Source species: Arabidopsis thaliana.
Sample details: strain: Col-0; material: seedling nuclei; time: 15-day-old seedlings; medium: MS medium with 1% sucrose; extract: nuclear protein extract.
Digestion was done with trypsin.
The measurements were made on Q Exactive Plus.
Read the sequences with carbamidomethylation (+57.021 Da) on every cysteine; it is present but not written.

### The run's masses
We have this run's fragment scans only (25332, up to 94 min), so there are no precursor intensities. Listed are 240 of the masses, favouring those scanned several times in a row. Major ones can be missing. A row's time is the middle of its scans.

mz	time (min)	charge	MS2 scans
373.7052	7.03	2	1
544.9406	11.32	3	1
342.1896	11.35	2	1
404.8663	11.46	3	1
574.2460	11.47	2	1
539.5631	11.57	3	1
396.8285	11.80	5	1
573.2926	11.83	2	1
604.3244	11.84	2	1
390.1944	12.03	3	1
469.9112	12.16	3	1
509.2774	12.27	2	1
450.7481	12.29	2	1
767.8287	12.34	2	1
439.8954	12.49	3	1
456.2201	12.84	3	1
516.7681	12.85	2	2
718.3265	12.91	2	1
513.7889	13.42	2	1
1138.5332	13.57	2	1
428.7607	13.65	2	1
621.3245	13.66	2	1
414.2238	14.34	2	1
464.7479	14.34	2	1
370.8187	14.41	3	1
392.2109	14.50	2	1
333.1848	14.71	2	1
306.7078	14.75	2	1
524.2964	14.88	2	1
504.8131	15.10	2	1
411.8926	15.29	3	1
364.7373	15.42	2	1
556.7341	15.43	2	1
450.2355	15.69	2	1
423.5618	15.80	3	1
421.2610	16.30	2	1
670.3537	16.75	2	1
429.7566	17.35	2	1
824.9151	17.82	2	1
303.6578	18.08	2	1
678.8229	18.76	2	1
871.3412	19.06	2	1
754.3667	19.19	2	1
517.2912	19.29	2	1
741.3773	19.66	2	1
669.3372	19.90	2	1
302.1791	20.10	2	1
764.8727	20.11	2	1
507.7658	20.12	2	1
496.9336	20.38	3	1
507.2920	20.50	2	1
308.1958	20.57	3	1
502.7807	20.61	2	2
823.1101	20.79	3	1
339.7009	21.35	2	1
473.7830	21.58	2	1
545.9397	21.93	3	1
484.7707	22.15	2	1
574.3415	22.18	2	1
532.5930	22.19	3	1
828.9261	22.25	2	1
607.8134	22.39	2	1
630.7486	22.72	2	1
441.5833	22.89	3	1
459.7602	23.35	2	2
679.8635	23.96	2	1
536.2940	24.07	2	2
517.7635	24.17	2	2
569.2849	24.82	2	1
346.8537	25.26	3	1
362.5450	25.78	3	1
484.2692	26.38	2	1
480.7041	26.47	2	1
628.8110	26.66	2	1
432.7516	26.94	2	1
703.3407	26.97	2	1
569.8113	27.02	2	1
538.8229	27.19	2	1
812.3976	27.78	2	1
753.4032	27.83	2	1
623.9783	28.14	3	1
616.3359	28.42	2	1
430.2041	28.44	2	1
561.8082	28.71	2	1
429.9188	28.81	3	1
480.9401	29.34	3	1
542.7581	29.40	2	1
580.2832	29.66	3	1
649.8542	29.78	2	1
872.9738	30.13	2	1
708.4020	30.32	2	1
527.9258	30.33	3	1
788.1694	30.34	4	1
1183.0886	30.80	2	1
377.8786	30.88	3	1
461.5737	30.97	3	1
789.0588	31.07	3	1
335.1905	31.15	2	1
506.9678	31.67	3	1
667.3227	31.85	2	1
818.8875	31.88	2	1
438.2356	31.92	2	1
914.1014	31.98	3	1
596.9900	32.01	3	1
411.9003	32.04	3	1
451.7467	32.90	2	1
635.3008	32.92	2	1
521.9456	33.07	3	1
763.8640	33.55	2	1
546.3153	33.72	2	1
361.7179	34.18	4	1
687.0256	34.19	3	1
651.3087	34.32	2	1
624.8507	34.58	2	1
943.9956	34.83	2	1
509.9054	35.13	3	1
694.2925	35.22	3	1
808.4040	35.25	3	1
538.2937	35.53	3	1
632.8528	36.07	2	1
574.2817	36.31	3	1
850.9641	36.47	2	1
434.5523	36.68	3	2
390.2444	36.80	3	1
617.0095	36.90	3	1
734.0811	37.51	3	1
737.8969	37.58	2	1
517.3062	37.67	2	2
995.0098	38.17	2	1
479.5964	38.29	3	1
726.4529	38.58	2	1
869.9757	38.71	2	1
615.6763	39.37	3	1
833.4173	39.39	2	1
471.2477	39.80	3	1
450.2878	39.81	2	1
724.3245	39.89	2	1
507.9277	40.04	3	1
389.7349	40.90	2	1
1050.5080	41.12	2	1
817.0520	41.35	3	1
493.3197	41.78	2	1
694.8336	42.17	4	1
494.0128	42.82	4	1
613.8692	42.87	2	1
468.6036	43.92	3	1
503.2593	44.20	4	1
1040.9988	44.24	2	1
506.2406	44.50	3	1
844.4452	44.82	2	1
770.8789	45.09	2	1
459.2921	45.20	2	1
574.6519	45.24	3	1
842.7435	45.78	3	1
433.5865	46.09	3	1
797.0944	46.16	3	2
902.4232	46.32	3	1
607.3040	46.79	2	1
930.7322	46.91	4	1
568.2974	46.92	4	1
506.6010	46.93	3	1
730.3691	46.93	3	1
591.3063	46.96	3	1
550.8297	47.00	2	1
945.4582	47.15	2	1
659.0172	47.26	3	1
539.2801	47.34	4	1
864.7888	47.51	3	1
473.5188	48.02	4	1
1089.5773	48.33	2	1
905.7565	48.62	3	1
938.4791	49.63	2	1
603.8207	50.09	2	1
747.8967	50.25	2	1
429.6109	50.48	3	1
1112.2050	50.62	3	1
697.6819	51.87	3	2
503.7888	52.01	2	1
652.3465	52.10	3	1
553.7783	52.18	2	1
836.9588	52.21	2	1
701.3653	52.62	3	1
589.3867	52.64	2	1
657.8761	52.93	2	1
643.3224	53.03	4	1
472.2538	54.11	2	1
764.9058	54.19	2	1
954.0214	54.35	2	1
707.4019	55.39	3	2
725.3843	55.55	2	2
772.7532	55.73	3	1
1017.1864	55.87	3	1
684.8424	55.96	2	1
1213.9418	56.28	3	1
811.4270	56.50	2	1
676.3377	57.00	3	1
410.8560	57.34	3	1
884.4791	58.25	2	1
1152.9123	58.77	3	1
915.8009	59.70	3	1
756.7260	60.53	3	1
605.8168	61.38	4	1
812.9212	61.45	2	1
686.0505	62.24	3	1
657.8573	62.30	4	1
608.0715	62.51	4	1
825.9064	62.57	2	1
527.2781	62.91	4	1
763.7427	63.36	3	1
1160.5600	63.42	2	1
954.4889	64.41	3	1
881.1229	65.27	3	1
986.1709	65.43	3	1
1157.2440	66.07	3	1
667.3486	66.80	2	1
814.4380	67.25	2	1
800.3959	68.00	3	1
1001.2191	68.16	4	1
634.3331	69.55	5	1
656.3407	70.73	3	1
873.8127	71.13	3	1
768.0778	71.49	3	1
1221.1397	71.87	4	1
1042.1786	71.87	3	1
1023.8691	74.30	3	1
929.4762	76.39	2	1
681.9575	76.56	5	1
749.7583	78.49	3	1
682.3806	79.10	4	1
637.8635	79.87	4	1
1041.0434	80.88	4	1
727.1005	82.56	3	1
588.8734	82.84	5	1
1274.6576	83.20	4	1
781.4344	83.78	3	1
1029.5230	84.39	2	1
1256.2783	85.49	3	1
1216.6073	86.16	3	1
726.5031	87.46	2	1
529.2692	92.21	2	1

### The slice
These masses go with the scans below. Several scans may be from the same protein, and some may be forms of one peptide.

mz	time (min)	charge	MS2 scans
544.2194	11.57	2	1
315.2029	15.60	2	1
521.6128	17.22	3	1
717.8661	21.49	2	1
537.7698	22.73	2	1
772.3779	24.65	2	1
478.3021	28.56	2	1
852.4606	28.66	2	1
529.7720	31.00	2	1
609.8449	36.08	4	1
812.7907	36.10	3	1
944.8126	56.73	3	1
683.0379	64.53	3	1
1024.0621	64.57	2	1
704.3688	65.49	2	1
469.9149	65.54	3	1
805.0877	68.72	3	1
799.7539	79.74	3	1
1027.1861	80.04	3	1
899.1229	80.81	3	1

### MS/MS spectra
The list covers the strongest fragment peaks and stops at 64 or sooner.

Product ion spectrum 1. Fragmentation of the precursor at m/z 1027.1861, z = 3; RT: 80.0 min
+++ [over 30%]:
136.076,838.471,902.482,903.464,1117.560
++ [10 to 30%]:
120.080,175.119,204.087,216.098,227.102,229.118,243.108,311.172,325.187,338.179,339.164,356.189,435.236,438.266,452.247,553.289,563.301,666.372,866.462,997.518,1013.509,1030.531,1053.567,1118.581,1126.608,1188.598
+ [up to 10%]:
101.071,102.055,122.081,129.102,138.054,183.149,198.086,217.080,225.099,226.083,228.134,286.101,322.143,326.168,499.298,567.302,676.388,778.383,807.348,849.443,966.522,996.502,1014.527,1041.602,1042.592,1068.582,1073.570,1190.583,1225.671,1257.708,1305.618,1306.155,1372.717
Sequences that fit:
1. IDPLNLEAFLVEASESYASQPEIQLM[+15.9949]R: 99%
Fragment matches: Imm-Q 101.071 | Imm-E 102.055 | Imm-F 120.080 | Imm-Y 136.076 | y1 175.119 | SQ-H2O internal 198.086 | SQ internal 216.098 | SE internal 217.080 | PE internal 227.102 | LN internal 228.134 | b2 229.118 | PLN internal 325.187 | b3 326.168 | y3 435.236 | PLNL internal 438.266 | y4-CH4SO 499.298 | b5 553.289 | y4 563.301 | b6 666.372 | y5 676.388 | b7-NH3 778.383 | y7-CH4SO 838.471 | b8-NH3 849.443 | b8 866.462 | y7 902.482 | b9-NH3 996.502 | y8-NH3 1013.509 | y8 1030.531 | y9-CH4SO 1053.567 | y9 1117.560 | b10 1126.608 | y10 1188.598 | b11 1225.671

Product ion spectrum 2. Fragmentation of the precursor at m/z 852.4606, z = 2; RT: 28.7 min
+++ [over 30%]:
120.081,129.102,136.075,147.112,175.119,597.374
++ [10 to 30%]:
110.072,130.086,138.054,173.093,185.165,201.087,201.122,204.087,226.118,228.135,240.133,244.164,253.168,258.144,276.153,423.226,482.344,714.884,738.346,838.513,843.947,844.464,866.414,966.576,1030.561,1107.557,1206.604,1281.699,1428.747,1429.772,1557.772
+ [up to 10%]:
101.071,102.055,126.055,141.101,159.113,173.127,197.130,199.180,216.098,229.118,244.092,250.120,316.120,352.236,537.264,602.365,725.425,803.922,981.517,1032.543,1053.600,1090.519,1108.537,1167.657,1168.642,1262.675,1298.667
Sequences that fit:
1. LRVIDQIQSNNFEK: 99%
Fragment matches: Imm-Q 101.071 | Imm-E 102.055 | Imm-F 120.081 | y1-H2O 129.102 | y1-NH3 130.086 | y1 147.112 | ID-CO internal 201.122 | QS internal 216.098 | ID internal 229.118 | DQ internal 244.092 | b2-NH3 253.168 | y2-H2O 258.144 | y2 276.153 | b3-NH3 352.236 | y3 423.226 | b4 482.344 | y4 537.264 | b5 597.374 | b12 2+ 714.884 | b6 725.425 | y6 738.346 | b7 838.513 | precursor-NH3 2+ 843.947 | y7 866.414 | b8 966.576 | b9 1053.600 | y9-NH3 1090.519 | y9 1107.557 | b10 1167.657 | b11 1281.699 | b12 1428.747 | b13 1557.772

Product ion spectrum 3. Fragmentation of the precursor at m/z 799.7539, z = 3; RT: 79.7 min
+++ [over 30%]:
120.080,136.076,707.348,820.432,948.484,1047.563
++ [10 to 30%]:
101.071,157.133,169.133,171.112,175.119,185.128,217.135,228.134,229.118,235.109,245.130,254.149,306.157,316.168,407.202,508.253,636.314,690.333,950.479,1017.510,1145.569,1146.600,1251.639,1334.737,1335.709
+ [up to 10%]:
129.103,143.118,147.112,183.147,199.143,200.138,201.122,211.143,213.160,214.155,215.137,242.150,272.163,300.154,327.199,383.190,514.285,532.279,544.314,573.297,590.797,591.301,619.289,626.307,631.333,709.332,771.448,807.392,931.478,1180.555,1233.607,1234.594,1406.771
Sequences that fit:
1. LASYGVESPIYAVVQLAQTTMR: 99%
Fragment matches: Imm-Q 101.071 | Imm-Y 136.076 | AV-CO internal 143.118 | a2 157.133 | AV internal 171.112 | y1 175.119 | PI-CO internal 183.147 | b2 185.128 | VV internal 199.143 | VQ-CO internal 200.138 | VE-CO internal 201.122 | PI internal 211.143 | QL-CO internal 214.155 | VQ internal 228.134 | VE internal 229.118 | YA internal 235.109 | QL internal 242.150 | b3-H2O 254.149 | b3 272.163 | y2 306.157 | y3 407.202 | y4 508.253 | PIYAV internal 544.314 | b6-H2O 573.297 | y5-NH3 619.289 | y5 636.314 | y6-NH3 690.333 | y6 707.348 | b8 807.392 | y7 820.432 | y8-NH3 931.478 | y8 948.484 | b10 1017.510 | y9 1047.563 | b12-H2O 1233.607 | b12 1251.639

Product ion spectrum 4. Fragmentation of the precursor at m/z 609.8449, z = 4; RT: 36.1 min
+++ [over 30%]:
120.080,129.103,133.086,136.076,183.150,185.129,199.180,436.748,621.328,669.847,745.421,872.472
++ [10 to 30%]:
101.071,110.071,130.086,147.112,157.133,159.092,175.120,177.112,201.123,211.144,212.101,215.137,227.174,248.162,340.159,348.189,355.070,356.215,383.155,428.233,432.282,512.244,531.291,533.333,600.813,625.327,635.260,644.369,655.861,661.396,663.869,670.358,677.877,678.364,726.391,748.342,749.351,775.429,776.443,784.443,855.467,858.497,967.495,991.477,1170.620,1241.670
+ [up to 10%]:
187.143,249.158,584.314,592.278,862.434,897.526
Sequences that fit:
1. IAYVHSLKEEAIPIPNQTAITK: 99%
Fragment matches: Imm-Q 101.071 | Imm-H 110.071 | y1-H2O 129.103 | y1-NH3 130.086 | Imm-Y 136.076 | y1 147.112 | a2 157.133 | IP-CO internal 183.150 | b2 185.129 | IT-CO internal 187.143 | SL internal 201.123 | IP internal 211.144 | PN internal 212.101 | IT internal 215.137 | y2 248.162 | PNQ internal 340.159 | b3 348.189 | y8-NH3 2+ 428.233 | y4 432.282 | y8 2+ 436.748 | PNQTA internal 512.244 | y5 533.333 | b5 584.314 | b11 2+ 621.328 | PNQTAI internal 625.327 | y6-NH3 644.369 | y6 661.396 | b12 2+ 677.877 | b13 2+ 726.391 | y7 775.429 | b7 784.443 | y8-NH3 855.467 | y8 872.472 | b10 1170.620 | b11 1241.670

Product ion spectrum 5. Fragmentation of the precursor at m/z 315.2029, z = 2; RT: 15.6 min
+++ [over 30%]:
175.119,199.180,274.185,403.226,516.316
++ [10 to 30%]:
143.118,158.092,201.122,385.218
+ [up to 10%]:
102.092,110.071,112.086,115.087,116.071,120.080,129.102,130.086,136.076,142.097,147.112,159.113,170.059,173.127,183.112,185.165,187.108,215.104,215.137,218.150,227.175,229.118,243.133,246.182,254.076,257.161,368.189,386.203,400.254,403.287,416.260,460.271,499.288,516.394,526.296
Sequences that fit:
1. LIAAGGK: 35%
2. IIAAGGK: 35%
3. other: 30%
Fragment matches for the leading candidate: y1-H2O 129.102 | y1-NH3 130.086 | y1 147.112 | y2-NH3 187.108 | a2 199.180 | b2 227.175 | y5-NH3 386.203 | y5 403.226 | y6-NH3 499.288 | y6 516.316

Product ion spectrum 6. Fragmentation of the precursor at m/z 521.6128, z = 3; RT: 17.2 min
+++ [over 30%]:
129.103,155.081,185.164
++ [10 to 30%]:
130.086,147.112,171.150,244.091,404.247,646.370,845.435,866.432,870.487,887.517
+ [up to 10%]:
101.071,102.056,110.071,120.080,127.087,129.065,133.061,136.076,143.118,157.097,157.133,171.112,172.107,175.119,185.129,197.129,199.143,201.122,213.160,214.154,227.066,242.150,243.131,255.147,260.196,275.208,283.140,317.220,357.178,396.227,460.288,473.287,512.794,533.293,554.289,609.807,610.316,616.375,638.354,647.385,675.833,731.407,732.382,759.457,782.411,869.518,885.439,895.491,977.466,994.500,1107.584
Sequences that fit:
1. VIDQIQSNNFEKK: 99%
Fragment matches: Imm-Q 101.071 | Imm-E 102.056 | Imm-F 120.080 | y1-H2O 129.103 | y1-NH3 130.086 | y1 147.112 | a2 185.164 | b2 213.160 | y2 275.208 | IDQ internal 357.178 | y3 404.247 | y9 2+ 554.289 | y10-NH3 2+ 609.807 | y11 2+ 675.833 | y12 2+ 732.382 | y7 866.432 | y8-NH3 977.466 | y8 994.500 | y9 1107.584

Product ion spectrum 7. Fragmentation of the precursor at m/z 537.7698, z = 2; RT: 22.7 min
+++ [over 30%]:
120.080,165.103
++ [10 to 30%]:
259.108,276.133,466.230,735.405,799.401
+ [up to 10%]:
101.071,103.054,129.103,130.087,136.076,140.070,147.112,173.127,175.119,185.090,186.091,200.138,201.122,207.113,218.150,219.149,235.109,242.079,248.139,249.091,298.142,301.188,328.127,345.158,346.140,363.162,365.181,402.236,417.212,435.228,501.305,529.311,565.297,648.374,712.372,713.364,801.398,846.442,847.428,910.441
Sequences that fit:
1. FQSFVTM[+15.9949]AK: 99%
Fragment matches: Imm-Q 101.071 | Imm-F 120.080 | y1-H2O 129.103 | y1-NH3 130.087 | y1 147.112 | y2-H2O 200.138 | y2-NH3 201.122 | SF-CO internal 207.113 | y2 218.150 | SF internal 235.109 | a2 248.139 | TM[+15.9949] internal 249.091 | b2-NH3 259.108 | b2 276.133 | y3-CH4SO 301.188 | b3-H2O 345.158 | b3-NH3 346.140 | b3 363.162 | y3 365.181 | y4-CH4SO 402.236 | y4 466.230 | y5-CH4SO 501.305 | y5 565.297 | y6 712.372 | y7-CH4SO 735.405 | y7 799.401 | y8-NH3 910.441

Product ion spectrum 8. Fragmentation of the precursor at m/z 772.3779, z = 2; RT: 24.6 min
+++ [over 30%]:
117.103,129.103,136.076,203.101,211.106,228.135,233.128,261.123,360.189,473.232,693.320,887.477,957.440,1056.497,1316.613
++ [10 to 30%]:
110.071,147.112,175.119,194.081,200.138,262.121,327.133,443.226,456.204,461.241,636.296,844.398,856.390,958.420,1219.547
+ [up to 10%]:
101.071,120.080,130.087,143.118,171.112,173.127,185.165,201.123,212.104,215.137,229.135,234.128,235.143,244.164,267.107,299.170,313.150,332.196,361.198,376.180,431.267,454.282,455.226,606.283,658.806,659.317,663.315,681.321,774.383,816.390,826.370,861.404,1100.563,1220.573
Sequences that fit:
1. VQPYVTYGYPNDK: 99%
Fragment matches: Imm-Q 101.071 | y1-H2O 129.103 | y1-NH3 130.087 | Imm-Y 136.076 | y1 147.112 | VT-CO internal 173.127 | a2 200.138 | VT internal 201.123 | b2-NH3 211.106 | PN internal 212.104 | b2 228.135 | PY-CO internal 233.128 | PY internal 261.123 | PYV internal 360.189 | y3 376.180 | y4-H2O 455.226 | y4-NH3 456.204 | PYVT internal 461.241 | y4 473.232 | y5 636.296 | y11 2+ 658.806 | PYVTYG internal 681.321 | y6 693.320 | y7 856.390 | y8 957.440 | y9 1056.497 | y10 1219.547 | y11 1316.613

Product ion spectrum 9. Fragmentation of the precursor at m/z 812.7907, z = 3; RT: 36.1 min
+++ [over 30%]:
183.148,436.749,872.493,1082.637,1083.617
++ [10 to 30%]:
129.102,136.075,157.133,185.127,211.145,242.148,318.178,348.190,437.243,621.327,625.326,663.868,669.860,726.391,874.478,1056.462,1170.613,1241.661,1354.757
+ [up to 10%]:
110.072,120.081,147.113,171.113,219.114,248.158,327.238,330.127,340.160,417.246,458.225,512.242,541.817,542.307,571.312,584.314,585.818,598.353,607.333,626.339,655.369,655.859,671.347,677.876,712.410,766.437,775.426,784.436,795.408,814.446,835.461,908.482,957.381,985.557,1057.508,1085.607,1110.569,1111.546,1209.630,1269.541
The same neutral mass as scan 4, at another charge and at about the same time. Shared peaks include that scan's b11, b11 2+, b12 2+, b13 2+, y1, y2, y7 and y8 2+.
Sequences that fit:
1. IAYVHSLKEEAIPIPNQTAITK: 99%
Fragment matches: Imm-H 110.072 | y1-H2O 129.102 | Imm-Y 136.075 | y1 147.113 | a2 157.133 | IP-CO internal 183.148 | b2 185.127 | IP internal 211.145 | y2 248.158 | EEA internal 330.127 | PNQ internal 340.160 | b3 348.190 | y8 2+ 436.749 | KEEA internal 458.225 | PNQTA internal 512.242 | y10 2+ 541.817 | b5 584.314 | b10 2+ 585.818 | y11 2+ 598.353 | b11 2+ 621.327 | PNQTAI internal 625.326 | b6 671.347 | b12 2+ 677.876 | b13 2+ 726.391 | b7-H2O 766.437 | y7 775.426 | b7 784.436 | y8 872.493 | y9 985.557 | y10 1082.637 | b10 1170.613 | b11 1241.661 | b12 1354.757

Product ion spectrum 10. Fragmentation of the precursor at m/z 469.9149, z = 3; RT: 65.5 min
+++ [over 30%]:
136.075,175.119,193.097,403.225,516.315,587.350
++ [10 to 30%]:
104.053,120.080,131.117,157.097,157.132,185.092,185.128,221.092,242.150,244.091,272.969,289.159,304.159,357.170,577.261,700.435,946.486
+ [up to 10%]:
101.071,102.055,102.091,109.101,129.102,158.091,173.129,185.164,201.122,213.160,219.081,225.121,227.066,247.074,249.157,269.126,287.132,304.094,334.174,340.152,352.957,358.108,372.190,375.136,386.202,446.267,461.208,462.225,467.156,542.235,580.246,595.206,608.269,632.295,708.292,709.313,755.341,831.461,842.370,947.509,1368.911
Sequences that fit:
1. GYLQDMLALVER: 99%
Fragment matches: Imm-Q 101.071 | Imm-E 102.055 | Imm-M 104.053 | Imm-Y 136.075 | LA-CO internal 157.132 | y1-NH3 158.091 | y1 175.119 | LA internal 185.128 | LV-CO internal 185.164 | a2 193.097 | LV internal 213.160 | DM-CO internal 219.081 | b2 221.092 | LQ internal 242.150 | QD internal 244.091 | DM internal 247.074 | y2-NH3 287.132 | y2 304.159 | b3 334.174 | y3-NH3 386.202 | y3 403.225 | y4 516.315 | b5 577.261 | y5 587.350 | y6 700.435 | b6 708.292 | y7 831.461 | y8 946.486

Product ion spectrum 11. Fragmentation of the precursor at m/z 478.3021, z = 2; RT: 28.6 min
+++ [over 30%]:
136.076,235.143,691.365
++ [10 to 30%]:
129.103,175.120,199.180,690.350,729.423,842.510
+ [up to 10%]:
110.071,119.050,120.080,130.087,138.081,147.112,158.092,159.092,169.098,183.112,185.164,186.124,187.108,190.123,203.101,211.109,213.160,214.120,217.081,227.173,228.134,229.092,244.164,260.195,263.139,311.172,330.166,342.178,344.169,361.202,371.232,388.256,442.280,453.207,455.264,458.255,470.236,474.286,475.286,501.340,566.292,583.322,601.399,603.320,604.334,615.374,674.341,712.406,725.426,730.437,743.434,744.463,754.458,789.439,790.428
Sequences that fit:
1. ILNNLQLK: 99%
Fragment matches: y1-H2O 129.103 | y1-NH3 130.087 | y1 147.112 | a2 199.180 | b2 227.173 | y2 260.195 | y3-NH3 371.232 | y3 388.256 | b4 455.264 | y4 501.340 | y5 615.374 | y6-NH3 712.406 | y6 729.423 | y7 842.510

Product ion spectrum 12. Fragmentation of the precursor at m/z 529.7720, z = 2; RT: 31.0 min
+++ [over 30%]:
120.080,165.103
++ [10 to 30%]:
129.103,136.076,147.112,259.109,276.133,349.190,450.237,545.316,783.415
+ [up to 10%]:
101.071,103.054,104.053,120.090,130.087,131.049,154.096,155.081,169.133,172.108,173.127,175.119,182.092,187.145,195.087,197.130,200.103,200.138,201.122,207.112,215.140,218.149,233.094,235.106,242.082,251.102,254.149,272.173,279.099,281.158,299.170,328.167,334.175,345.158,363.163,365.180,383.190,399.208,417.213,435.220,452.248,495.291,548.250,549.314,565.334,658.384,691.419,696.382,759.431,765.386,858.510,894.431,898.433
Relative to scan 7, this peptide measures about 16.00 Da lighter. Recurring here: that scan's b2, b3, y1 and y2. Shifted by that mass: that scan's y3 to 349.190, y4 to 450.237, y5 to 549.314, y6 to 696.382, y7 to 783.415.
Sequences that fit:
1. FQSFVTMAK: 99%
Fragment matches: Imm-Q 101.071 | Imm-M 104.053 | Imm-F 120.080 | y1-H2O 129.103 | y1-NH3 130.087 | y1 147.112 | y2-H2O 200.138 | y2-NH3 201.122 | SF-CO internal 207.112 | y2 218.149 | TM internal 233.094 | SF internal 235.106 | b2-NH3 259.109 | b2 276.133 | SFV internal 334.175 | b3-H2O 345.158 | y3 349.190 | b3 363.163 | SFVT internal 435.220 | y4 450.237 | y5 549.314 | y6 696.382 | y7-H2O 765.386 | y7 783.415 | b8-H2O 894.431

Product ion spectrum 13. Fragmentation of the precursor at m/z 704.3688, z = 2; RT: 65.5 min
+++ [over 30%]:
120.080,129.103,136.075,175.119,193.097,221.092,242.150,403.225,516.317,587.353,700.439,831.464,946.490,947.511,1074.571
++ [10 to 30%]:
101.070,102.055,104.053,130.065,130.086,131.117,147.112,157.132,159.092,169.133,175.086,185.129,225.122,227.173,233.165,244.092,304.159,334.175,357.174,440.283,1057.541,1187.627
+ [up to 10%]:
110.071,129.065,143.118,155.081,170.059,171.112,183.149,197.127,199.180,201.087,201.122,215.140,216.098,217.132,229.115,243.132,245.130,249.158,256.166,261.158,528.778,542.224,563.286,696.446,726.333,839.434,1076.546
The same neutral mass as scan 10, in a different charge state and at about the same time. Shared peaks include that scan's y1, y2, y3, y4, y5, y6, y7 and y8.
Sequences that fit:
1. GYLQDMLALVER: 99%
Fragment matches: Imm-Q 101.070 | Imm-E 102.055 | Imm-M 104.053 | Imm-Y 136.075 | LA-CO internal 157.132 | y1 175.119 | LA internal 185.129 | a2 193.097 | QD-CO internal 216.098 | b2 221.092 | LQ internal 242.150 | QD internal 244.092 | ML internal 245.130 | y2 304.159 | b3 334.175 | LQD internal 357.174 | y3 403.225 | y4 516.317 | y9-H2O 2+ 528.778 | y5 587.353 | y6 700.439 | y7 831.464 | y8 946.490 | y9-NH3 1057.541 | y9 1074.571 | y10 1187.627

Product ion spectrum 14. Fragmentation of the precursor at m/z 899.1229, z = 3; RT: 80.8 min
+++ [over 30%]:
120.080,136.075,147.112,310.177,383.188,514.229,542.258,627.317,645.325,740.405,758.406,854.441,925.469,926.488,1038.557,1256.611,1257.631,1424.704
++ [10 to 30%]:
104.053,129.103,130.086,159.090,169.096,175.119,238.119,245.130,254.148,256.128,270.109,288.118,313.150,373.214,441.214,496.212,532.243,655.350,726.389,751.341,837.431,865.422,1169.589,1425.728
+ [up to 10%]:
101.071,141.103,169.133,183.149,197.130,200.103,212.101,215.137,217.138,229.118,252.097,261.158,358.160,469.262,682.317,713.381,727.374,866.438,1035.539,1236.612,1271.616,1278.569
Sequences that fit:
1. EGTIMLLPSGASNPASMIAQALTMYK: 99%
Fragment matches: Imm-Q 101.071 | Imm-M 104.053 | y1-H2O 129.103 | y1-NH3 130.086 | Imm-Y 136.075 | PA-CO internal 141.103 | y1 147.112 | PA internal 169.096 | AQ internal 200.103 | NP internal 212.101 | TI internal 215.137 | PAS-H2O internal 238.119 | IM internal 245.130 | PAS internal 256.128 | b3-H2O 270.109 | b3 288.118 | y2 310.177 | PSGA internal 313.150 | b4-H2O 383.188 | y3 441.214 | b5-H2O 514.229 | b5 532.243 | y4 542.258 | b6-H2O 627.317 | b6 645.325 | y5 655.350 | y6 726.389 | b7-H2O 740.405 | b7 758.406 | y7-NH3 837.431 | y7 854.441 | y8 925.469 | y9 1038.557 | y10 1169.589 | y11 1256.611 | b13 1271.616 | y13 1424.704

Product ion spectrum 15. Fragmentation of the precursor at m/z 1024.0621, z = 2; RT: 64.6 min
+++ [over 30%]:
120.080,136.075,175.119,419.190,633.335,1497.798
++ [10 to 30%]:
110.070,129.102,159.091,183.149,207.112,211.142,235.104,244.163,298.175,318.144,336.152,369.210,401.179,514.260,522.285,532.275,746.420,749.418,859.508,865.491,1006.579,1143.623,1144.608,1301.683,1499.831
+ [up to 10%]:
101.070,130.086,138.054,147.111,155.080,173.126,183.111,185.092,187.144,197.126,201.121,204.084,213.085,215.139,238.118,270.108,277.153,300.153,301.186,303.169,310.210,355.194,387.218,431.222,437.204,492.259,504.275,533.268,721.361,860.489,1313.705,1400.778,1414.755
Sequences that fit:
1. YATTLPSGIHFLIPFVDR: 99%
Fragment matches: Imm-H 110.070 | Imm-F 120.080 | Imm-Y 136.075 | y1 175.119 | LP-CO internal 183.149 | PS internal 185.092 | TL-CO internal 187.144 | TL-H2O internal 197.126 | a2 207.112 | LP internal 211.142 | TL internal 215.139 | b2 235.104 | LPS internal 298.175 | b3-H2O 318.144 | b3 336.152 | b4-H2O 419.190 | b4 437.204 | PSGIH internal 492.259 | b5-H2O 532.275 | y5 633.335 | y6 746.420 | y13 2+ 749.418 | y7 859.508 | y8 1006.579 | y9 1143.623 | b12 1301.683 | y12 1400.778 | b13 1414.755 | y13 1497.798

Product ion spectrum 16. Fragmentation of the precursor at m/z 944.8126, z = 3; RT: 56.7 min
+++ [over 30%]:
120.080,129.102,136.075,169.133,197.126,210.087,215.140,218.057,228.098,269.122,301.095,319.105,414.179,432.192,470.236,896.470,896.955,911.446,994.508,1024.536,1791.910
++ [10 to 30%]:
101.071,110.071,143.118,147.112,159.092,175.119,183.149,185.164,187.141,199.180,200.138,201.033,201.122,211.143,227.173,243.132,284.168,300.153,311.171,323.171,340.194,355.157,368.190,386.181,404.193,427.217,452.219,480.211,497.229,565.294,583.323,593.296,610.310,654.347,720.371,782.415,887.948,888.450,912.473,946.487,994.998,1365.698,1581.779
Sequences that fit:
1. GCTIIEGNPVPLTDNNIIEQALGEHK: 99%
Fragment matches: Imm-Q 101.071 | Imm-H 110.071 | y1-H2O 129.102 | y1 147.112 | PV-CO internal 169.133 | PL-CO internal 183.149 | TI-CO internal 187.141 | PV internal 197.126 | II-CO internal 199.180 | PL internal 211.143 | TI internal 215.140 | b2 218.057 | II internal 227.173 | IE internal 243.132 | GNP internal 269.122 | y2 284.168 | IEG internal 300.153 | b3-H2O 301.095 | NPV internal 311.171 | b3 319.105 | GNPV internal 368.190 | a4 404.193 | b4-H2O 414.179 | PLTD internal 427.217 | b4 432.192 | y4-H2O 452.219 | y4 470.236 | y5-H2O 565.294 | y5 583.323 | y6 654.347 | y7 782.415 | y16-NH3 2+ 887.948 | y16-NH3 2+ isotope 888.450 | y16 2+ 896.470 | y8 911.446 | y18 2+ 994.508 | y9 1024.536 | y12 1365.698 | b15 1581.779 | y16 1791.910

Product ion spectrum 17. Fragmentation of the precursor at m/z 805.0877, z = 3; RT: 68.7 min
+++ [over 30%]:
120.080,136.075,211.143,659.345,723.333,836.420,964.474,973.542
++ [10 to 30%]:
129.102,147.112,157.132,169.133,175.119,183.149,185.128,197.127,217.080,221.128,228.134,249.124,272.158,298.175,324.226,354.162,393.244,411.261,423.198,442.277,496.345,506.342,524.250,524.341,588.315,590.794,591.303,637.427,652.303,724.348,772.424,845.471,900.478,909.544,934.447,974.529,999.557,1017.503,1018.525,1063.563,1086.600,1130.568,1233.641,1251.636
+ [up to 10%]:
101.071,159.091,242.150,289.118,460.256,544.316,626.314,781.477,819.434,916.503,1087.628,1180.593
Compared with scan 3, the neutral mass is about 16.00 Da heavier. The peaks in common include scan 3's b2, b3, b10, b12 and y1. Shifted by that mass: scan 3's y3 to 423.198, y4 to 524.250, y5 to 652.303, y6 to 723.333, y7 to 836.420.
Sequences that fit:
1. LASYGVESPIYAVVQLAQTTM[+15.9949]R: 99%
Fragment matches: Imm-Q 101.071 | Imm-Y 136.075 | a2 157.132 | y1 175.119 | b2 185.128 | b3 272.158 | SPI internal 298.175 | y3 423.198 | y4 524.250 | b6 591.303 | y5 652.303 | y6-CH4SO 659.345 | y6 723.333 | y7-CH4SO 772.424 | y7 836.420 | y8-CH4SO 900.478 | y8 964.474 | b10 1017.503 | y9 1063.563 | b11 1180.593 | y11 1233.641 | b12 1251.636
Likely co-fragmented peptide: LPLSLIGAPLEM[+15.9949]VLK, charge 2, m/z 805.48; its peaks: y1 147.112 | b2 211.143 | b3 324.226 | b5 524.341 | b6 637.427 | y7 845.471 | y8 916.503

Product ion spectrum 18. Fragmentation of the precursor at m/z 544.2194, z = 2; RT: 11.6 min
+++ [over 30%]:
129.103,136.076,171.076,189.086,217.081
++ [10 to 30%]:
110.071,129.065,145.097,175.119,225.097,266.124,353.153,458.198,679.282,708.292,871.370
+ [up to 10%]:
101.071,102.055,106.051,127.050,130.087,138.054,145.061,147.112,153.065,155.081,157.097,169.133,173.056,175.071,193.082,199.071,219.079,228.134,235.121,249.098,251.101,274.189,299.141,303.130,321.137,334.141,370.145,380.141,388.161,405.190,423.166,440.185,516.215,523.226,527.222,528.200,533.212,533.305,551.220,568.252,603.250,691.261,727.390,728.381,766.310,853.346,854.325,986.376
Sequences that fit:
1. TDYYSHQSS: 99%
Fragment matches: Imm-Q 101.071 | y1 106.051 | Imm-H 110.071 | Imm-Y 136.076 | y2-H2O 175.071 | a2 189.086 | y2 193.082 | b2-H2O 199.071 | b2 217.081 | SH internal 225.097 | YS internal 251.101 | HQ internal 266.124 | y3-H2O 303.130 | y3 321.137 | SHQ internal 353.153 | b3 380.141 | YSH internal 388.161 | y4-H2O 440.185 | y4 458.198 | YSHQ internal 516.215 | y5-H2O 527.222 | y5-NH3 528.200 | YYSH internal 551.220 | y6-NH3 691.261 | y6 708.292 | y7-H2O 853.346 | y7-NH3 854.325 | y7 871.370 | y8 986.376

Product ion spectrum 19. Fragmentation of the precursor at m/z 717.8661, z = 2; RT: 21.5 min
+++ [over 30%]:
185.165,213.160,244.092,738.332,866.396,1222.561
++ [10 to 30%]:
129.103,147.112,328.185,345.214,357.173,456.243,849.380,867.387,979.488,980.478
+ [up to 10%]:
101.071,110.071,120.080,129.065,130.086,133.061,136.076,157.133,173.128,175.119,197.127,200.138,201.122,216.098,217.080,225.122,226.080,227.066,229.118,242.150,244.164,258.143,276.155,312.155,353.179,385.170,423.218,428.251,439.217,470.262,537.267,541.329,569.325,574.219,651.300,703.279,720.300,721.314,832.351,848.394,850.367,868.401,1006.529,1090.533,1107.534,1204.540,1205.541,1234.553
Compared with scan 6, this peptide measures about 128.10 Da lighter. Shared peaks include scan 6's b2 and y1. Shifted by that mass: scan 6's y3 to 276.155 (y2 here), y7 to 738.332 (y6 here), y8 to 866.396 (y7 here), y9 to 979.488 (y8 here).
Sequences that fit:
1. VIDQIQSNNFEK: 99%
Fragment matches: Imm-Q 101.071 | Imm-F 120.080 | y1-H2O 129.103 | y1-NH3 130.086 | y1 147.112 | a2 185.165 | ID-CO internal 201.122 | b2 213.160 | QS internal 216.098 | ID internal 229.118 | QI internal 242.150 | DQ internal 244.092 | y2-H2O 258.143 | y2 276.155 | b3 328.185 | IDQ internal 357.173 | y3 423.218 | a4 428.251 | b4-NH3 439.217 | b4 456.243 | IDQI internal 470.262 | y4 537.267 | a5 541.329 | b5 569.325 | y5 651.300 | y6-NH3 721.314 | y6 738.332 | y7-H2O 848.394 | y7-NH3 849.380 | y7 866.396 | y8 979.488 | y9-NH3 1090.533 | y9 1107.534 | y10-H2O 1204.540 | y10-NH3 1205.541 | y10 1222.561

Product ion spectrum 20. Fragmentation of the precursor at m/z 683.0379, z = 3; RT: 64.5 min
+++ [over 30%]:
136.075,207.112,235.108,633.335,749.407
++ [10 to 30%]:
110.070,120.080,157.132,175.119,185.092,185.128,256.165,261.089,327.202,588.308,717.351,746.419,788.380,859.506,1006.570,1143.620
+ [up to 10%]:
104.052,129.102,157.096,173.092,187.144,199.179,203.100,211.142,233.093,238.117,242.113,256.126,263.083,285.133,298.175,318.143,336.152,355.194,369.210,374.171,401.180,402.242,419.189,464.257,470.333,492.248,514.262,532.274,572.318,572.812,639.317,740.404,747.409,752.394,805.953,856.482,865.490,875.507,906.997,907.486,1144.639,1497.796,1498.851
Same neutral mass as scan 15, at another charge and at about the same time. The peaks in common include scan 15's y1, y5, y6, y7, y8, y9, y13 and y13 2+.
Sequences that fit:
1. YATTLPSGIHFLIPFVDR: 99%
Fragment matches: Imm-H 110.070 | Imm-F 120.080 | Imm-Y 136.075 | PS-CO internal 157.096 | AT internal 173.092 | y1 175.119 | PS internal 185.092 | a2 207.112 | LP internal 211.142 | b2 235.108 | PSG internal 242.113 | HF internal 285.133 | LPS internal 298.175 | b3-H2O 318.143 | b3 336.152 | LPSG internal 355.194 | b4-H2O 419.189 | b5-H2O 532.274 | y9 2+ 572.318 | y5 633.335 | y13-H2O 2+ 740.404 | y6 746.419 | b14-H2O 2+ 747.409 | y13 2+ 749.407 | y14 2+ 805.953 | y15 2+ 856.482 | y7 859.506 | y16 2+ 906.997 | y8 1006.570 | y9 1143.620 | y13 1497.796

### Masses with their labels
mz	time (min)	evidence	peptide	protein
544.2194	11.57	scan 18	TDYYSHQSS	MATH domain-containing protein (A0A654EPE4)
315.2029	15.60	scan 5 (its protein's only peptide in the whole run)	LIAAGGK (only a guess)	ATM, if the peptide is right (rests on one peptide)
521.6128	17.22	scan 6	VIDQIQSNNFEKK	MATH domain-containing protein (A0A654EPE4)
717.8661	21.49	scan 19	VIDQIQSNNFEK	MATH domain-containing protein (A0A654EPE4)
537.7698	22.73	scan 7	FQSFVTM[+15.9949]AK	MATH domain-containing protein (A0A654EPE4)
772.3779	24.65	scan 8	VQPYVTYGYPNDK	RPL7A
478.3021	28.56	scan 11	ILNNLQLK	RPL7A
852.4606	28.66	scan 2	LRVIDQIQSNNFEK	MATH domain-containing protein (A0A654EPE4)
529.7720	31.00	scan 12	FQSFVTMAK	MATH domain-containing protein (A0A654EPE4)
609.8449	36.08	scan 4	IAYVHSLKEEAIPIPNQTAITK	hypothetical protein (A0A7G2F177)
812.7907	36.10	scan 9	IAYVHSLKEEAIPIPNQTAITK	hypothetical protein (A0A7G2F177)
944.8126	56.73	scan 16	GCTIIEGNPVPLTDNNIIEQALGEHK	RPL7A
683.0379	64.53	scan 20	YATTLPSGIHFLIPFVDR	hypothetical protein (A0A7G2F177)
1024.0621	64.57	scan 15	YATTLPSGIHFLIPFVDR	hypothetical protein (A0A7G2F177)
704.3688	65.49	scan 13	GYLQDMLALVER	QCR7-1
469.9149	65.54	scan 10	GYLQDMLALVER	QCR7-1
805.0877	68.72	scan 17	LASYGVESPIYAVVQLAQTTM[+15.9949]R	hypothetical protein (A0A7G2F177)
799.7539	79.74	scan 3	LASYGVESPIYAVVQLAQTTMR	hypothetical protein (A0A7G2F177)
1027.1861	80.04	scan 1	IDPLNLEAFLVEASESYASQPEIQLM[+15.9949]R	F15H11.2
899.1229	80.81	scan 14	EGTIMLLPSGASNPASMIAQALTMYK	hypothetical protein (A0A7G2F177)

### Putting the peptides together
- Scans 2, 6, 7, 12, 18 and 19: 5 peptides of MATH domain-containing protein (At1g58270, A0A654EPE4). These scans cover residues 101-109, 317-331 and 379-387 of its 396 residues.
- Scans 3, 4, 9, 14, 15, 17 and 20: 4 peptides of hypothetical protein (AT9943_LOCUS16861, A0A7G2F177). These scans cover residues 80-119, 139-160 and 317-342 of its 589 residues.
- Scans 8, 11 and 16: 3 peptides of Large ribosomal subunit protein uL30z (RPL7A, Q9SAI5). These scans cover residues 106-113, 134-146 and 156-181 of its 247 residues.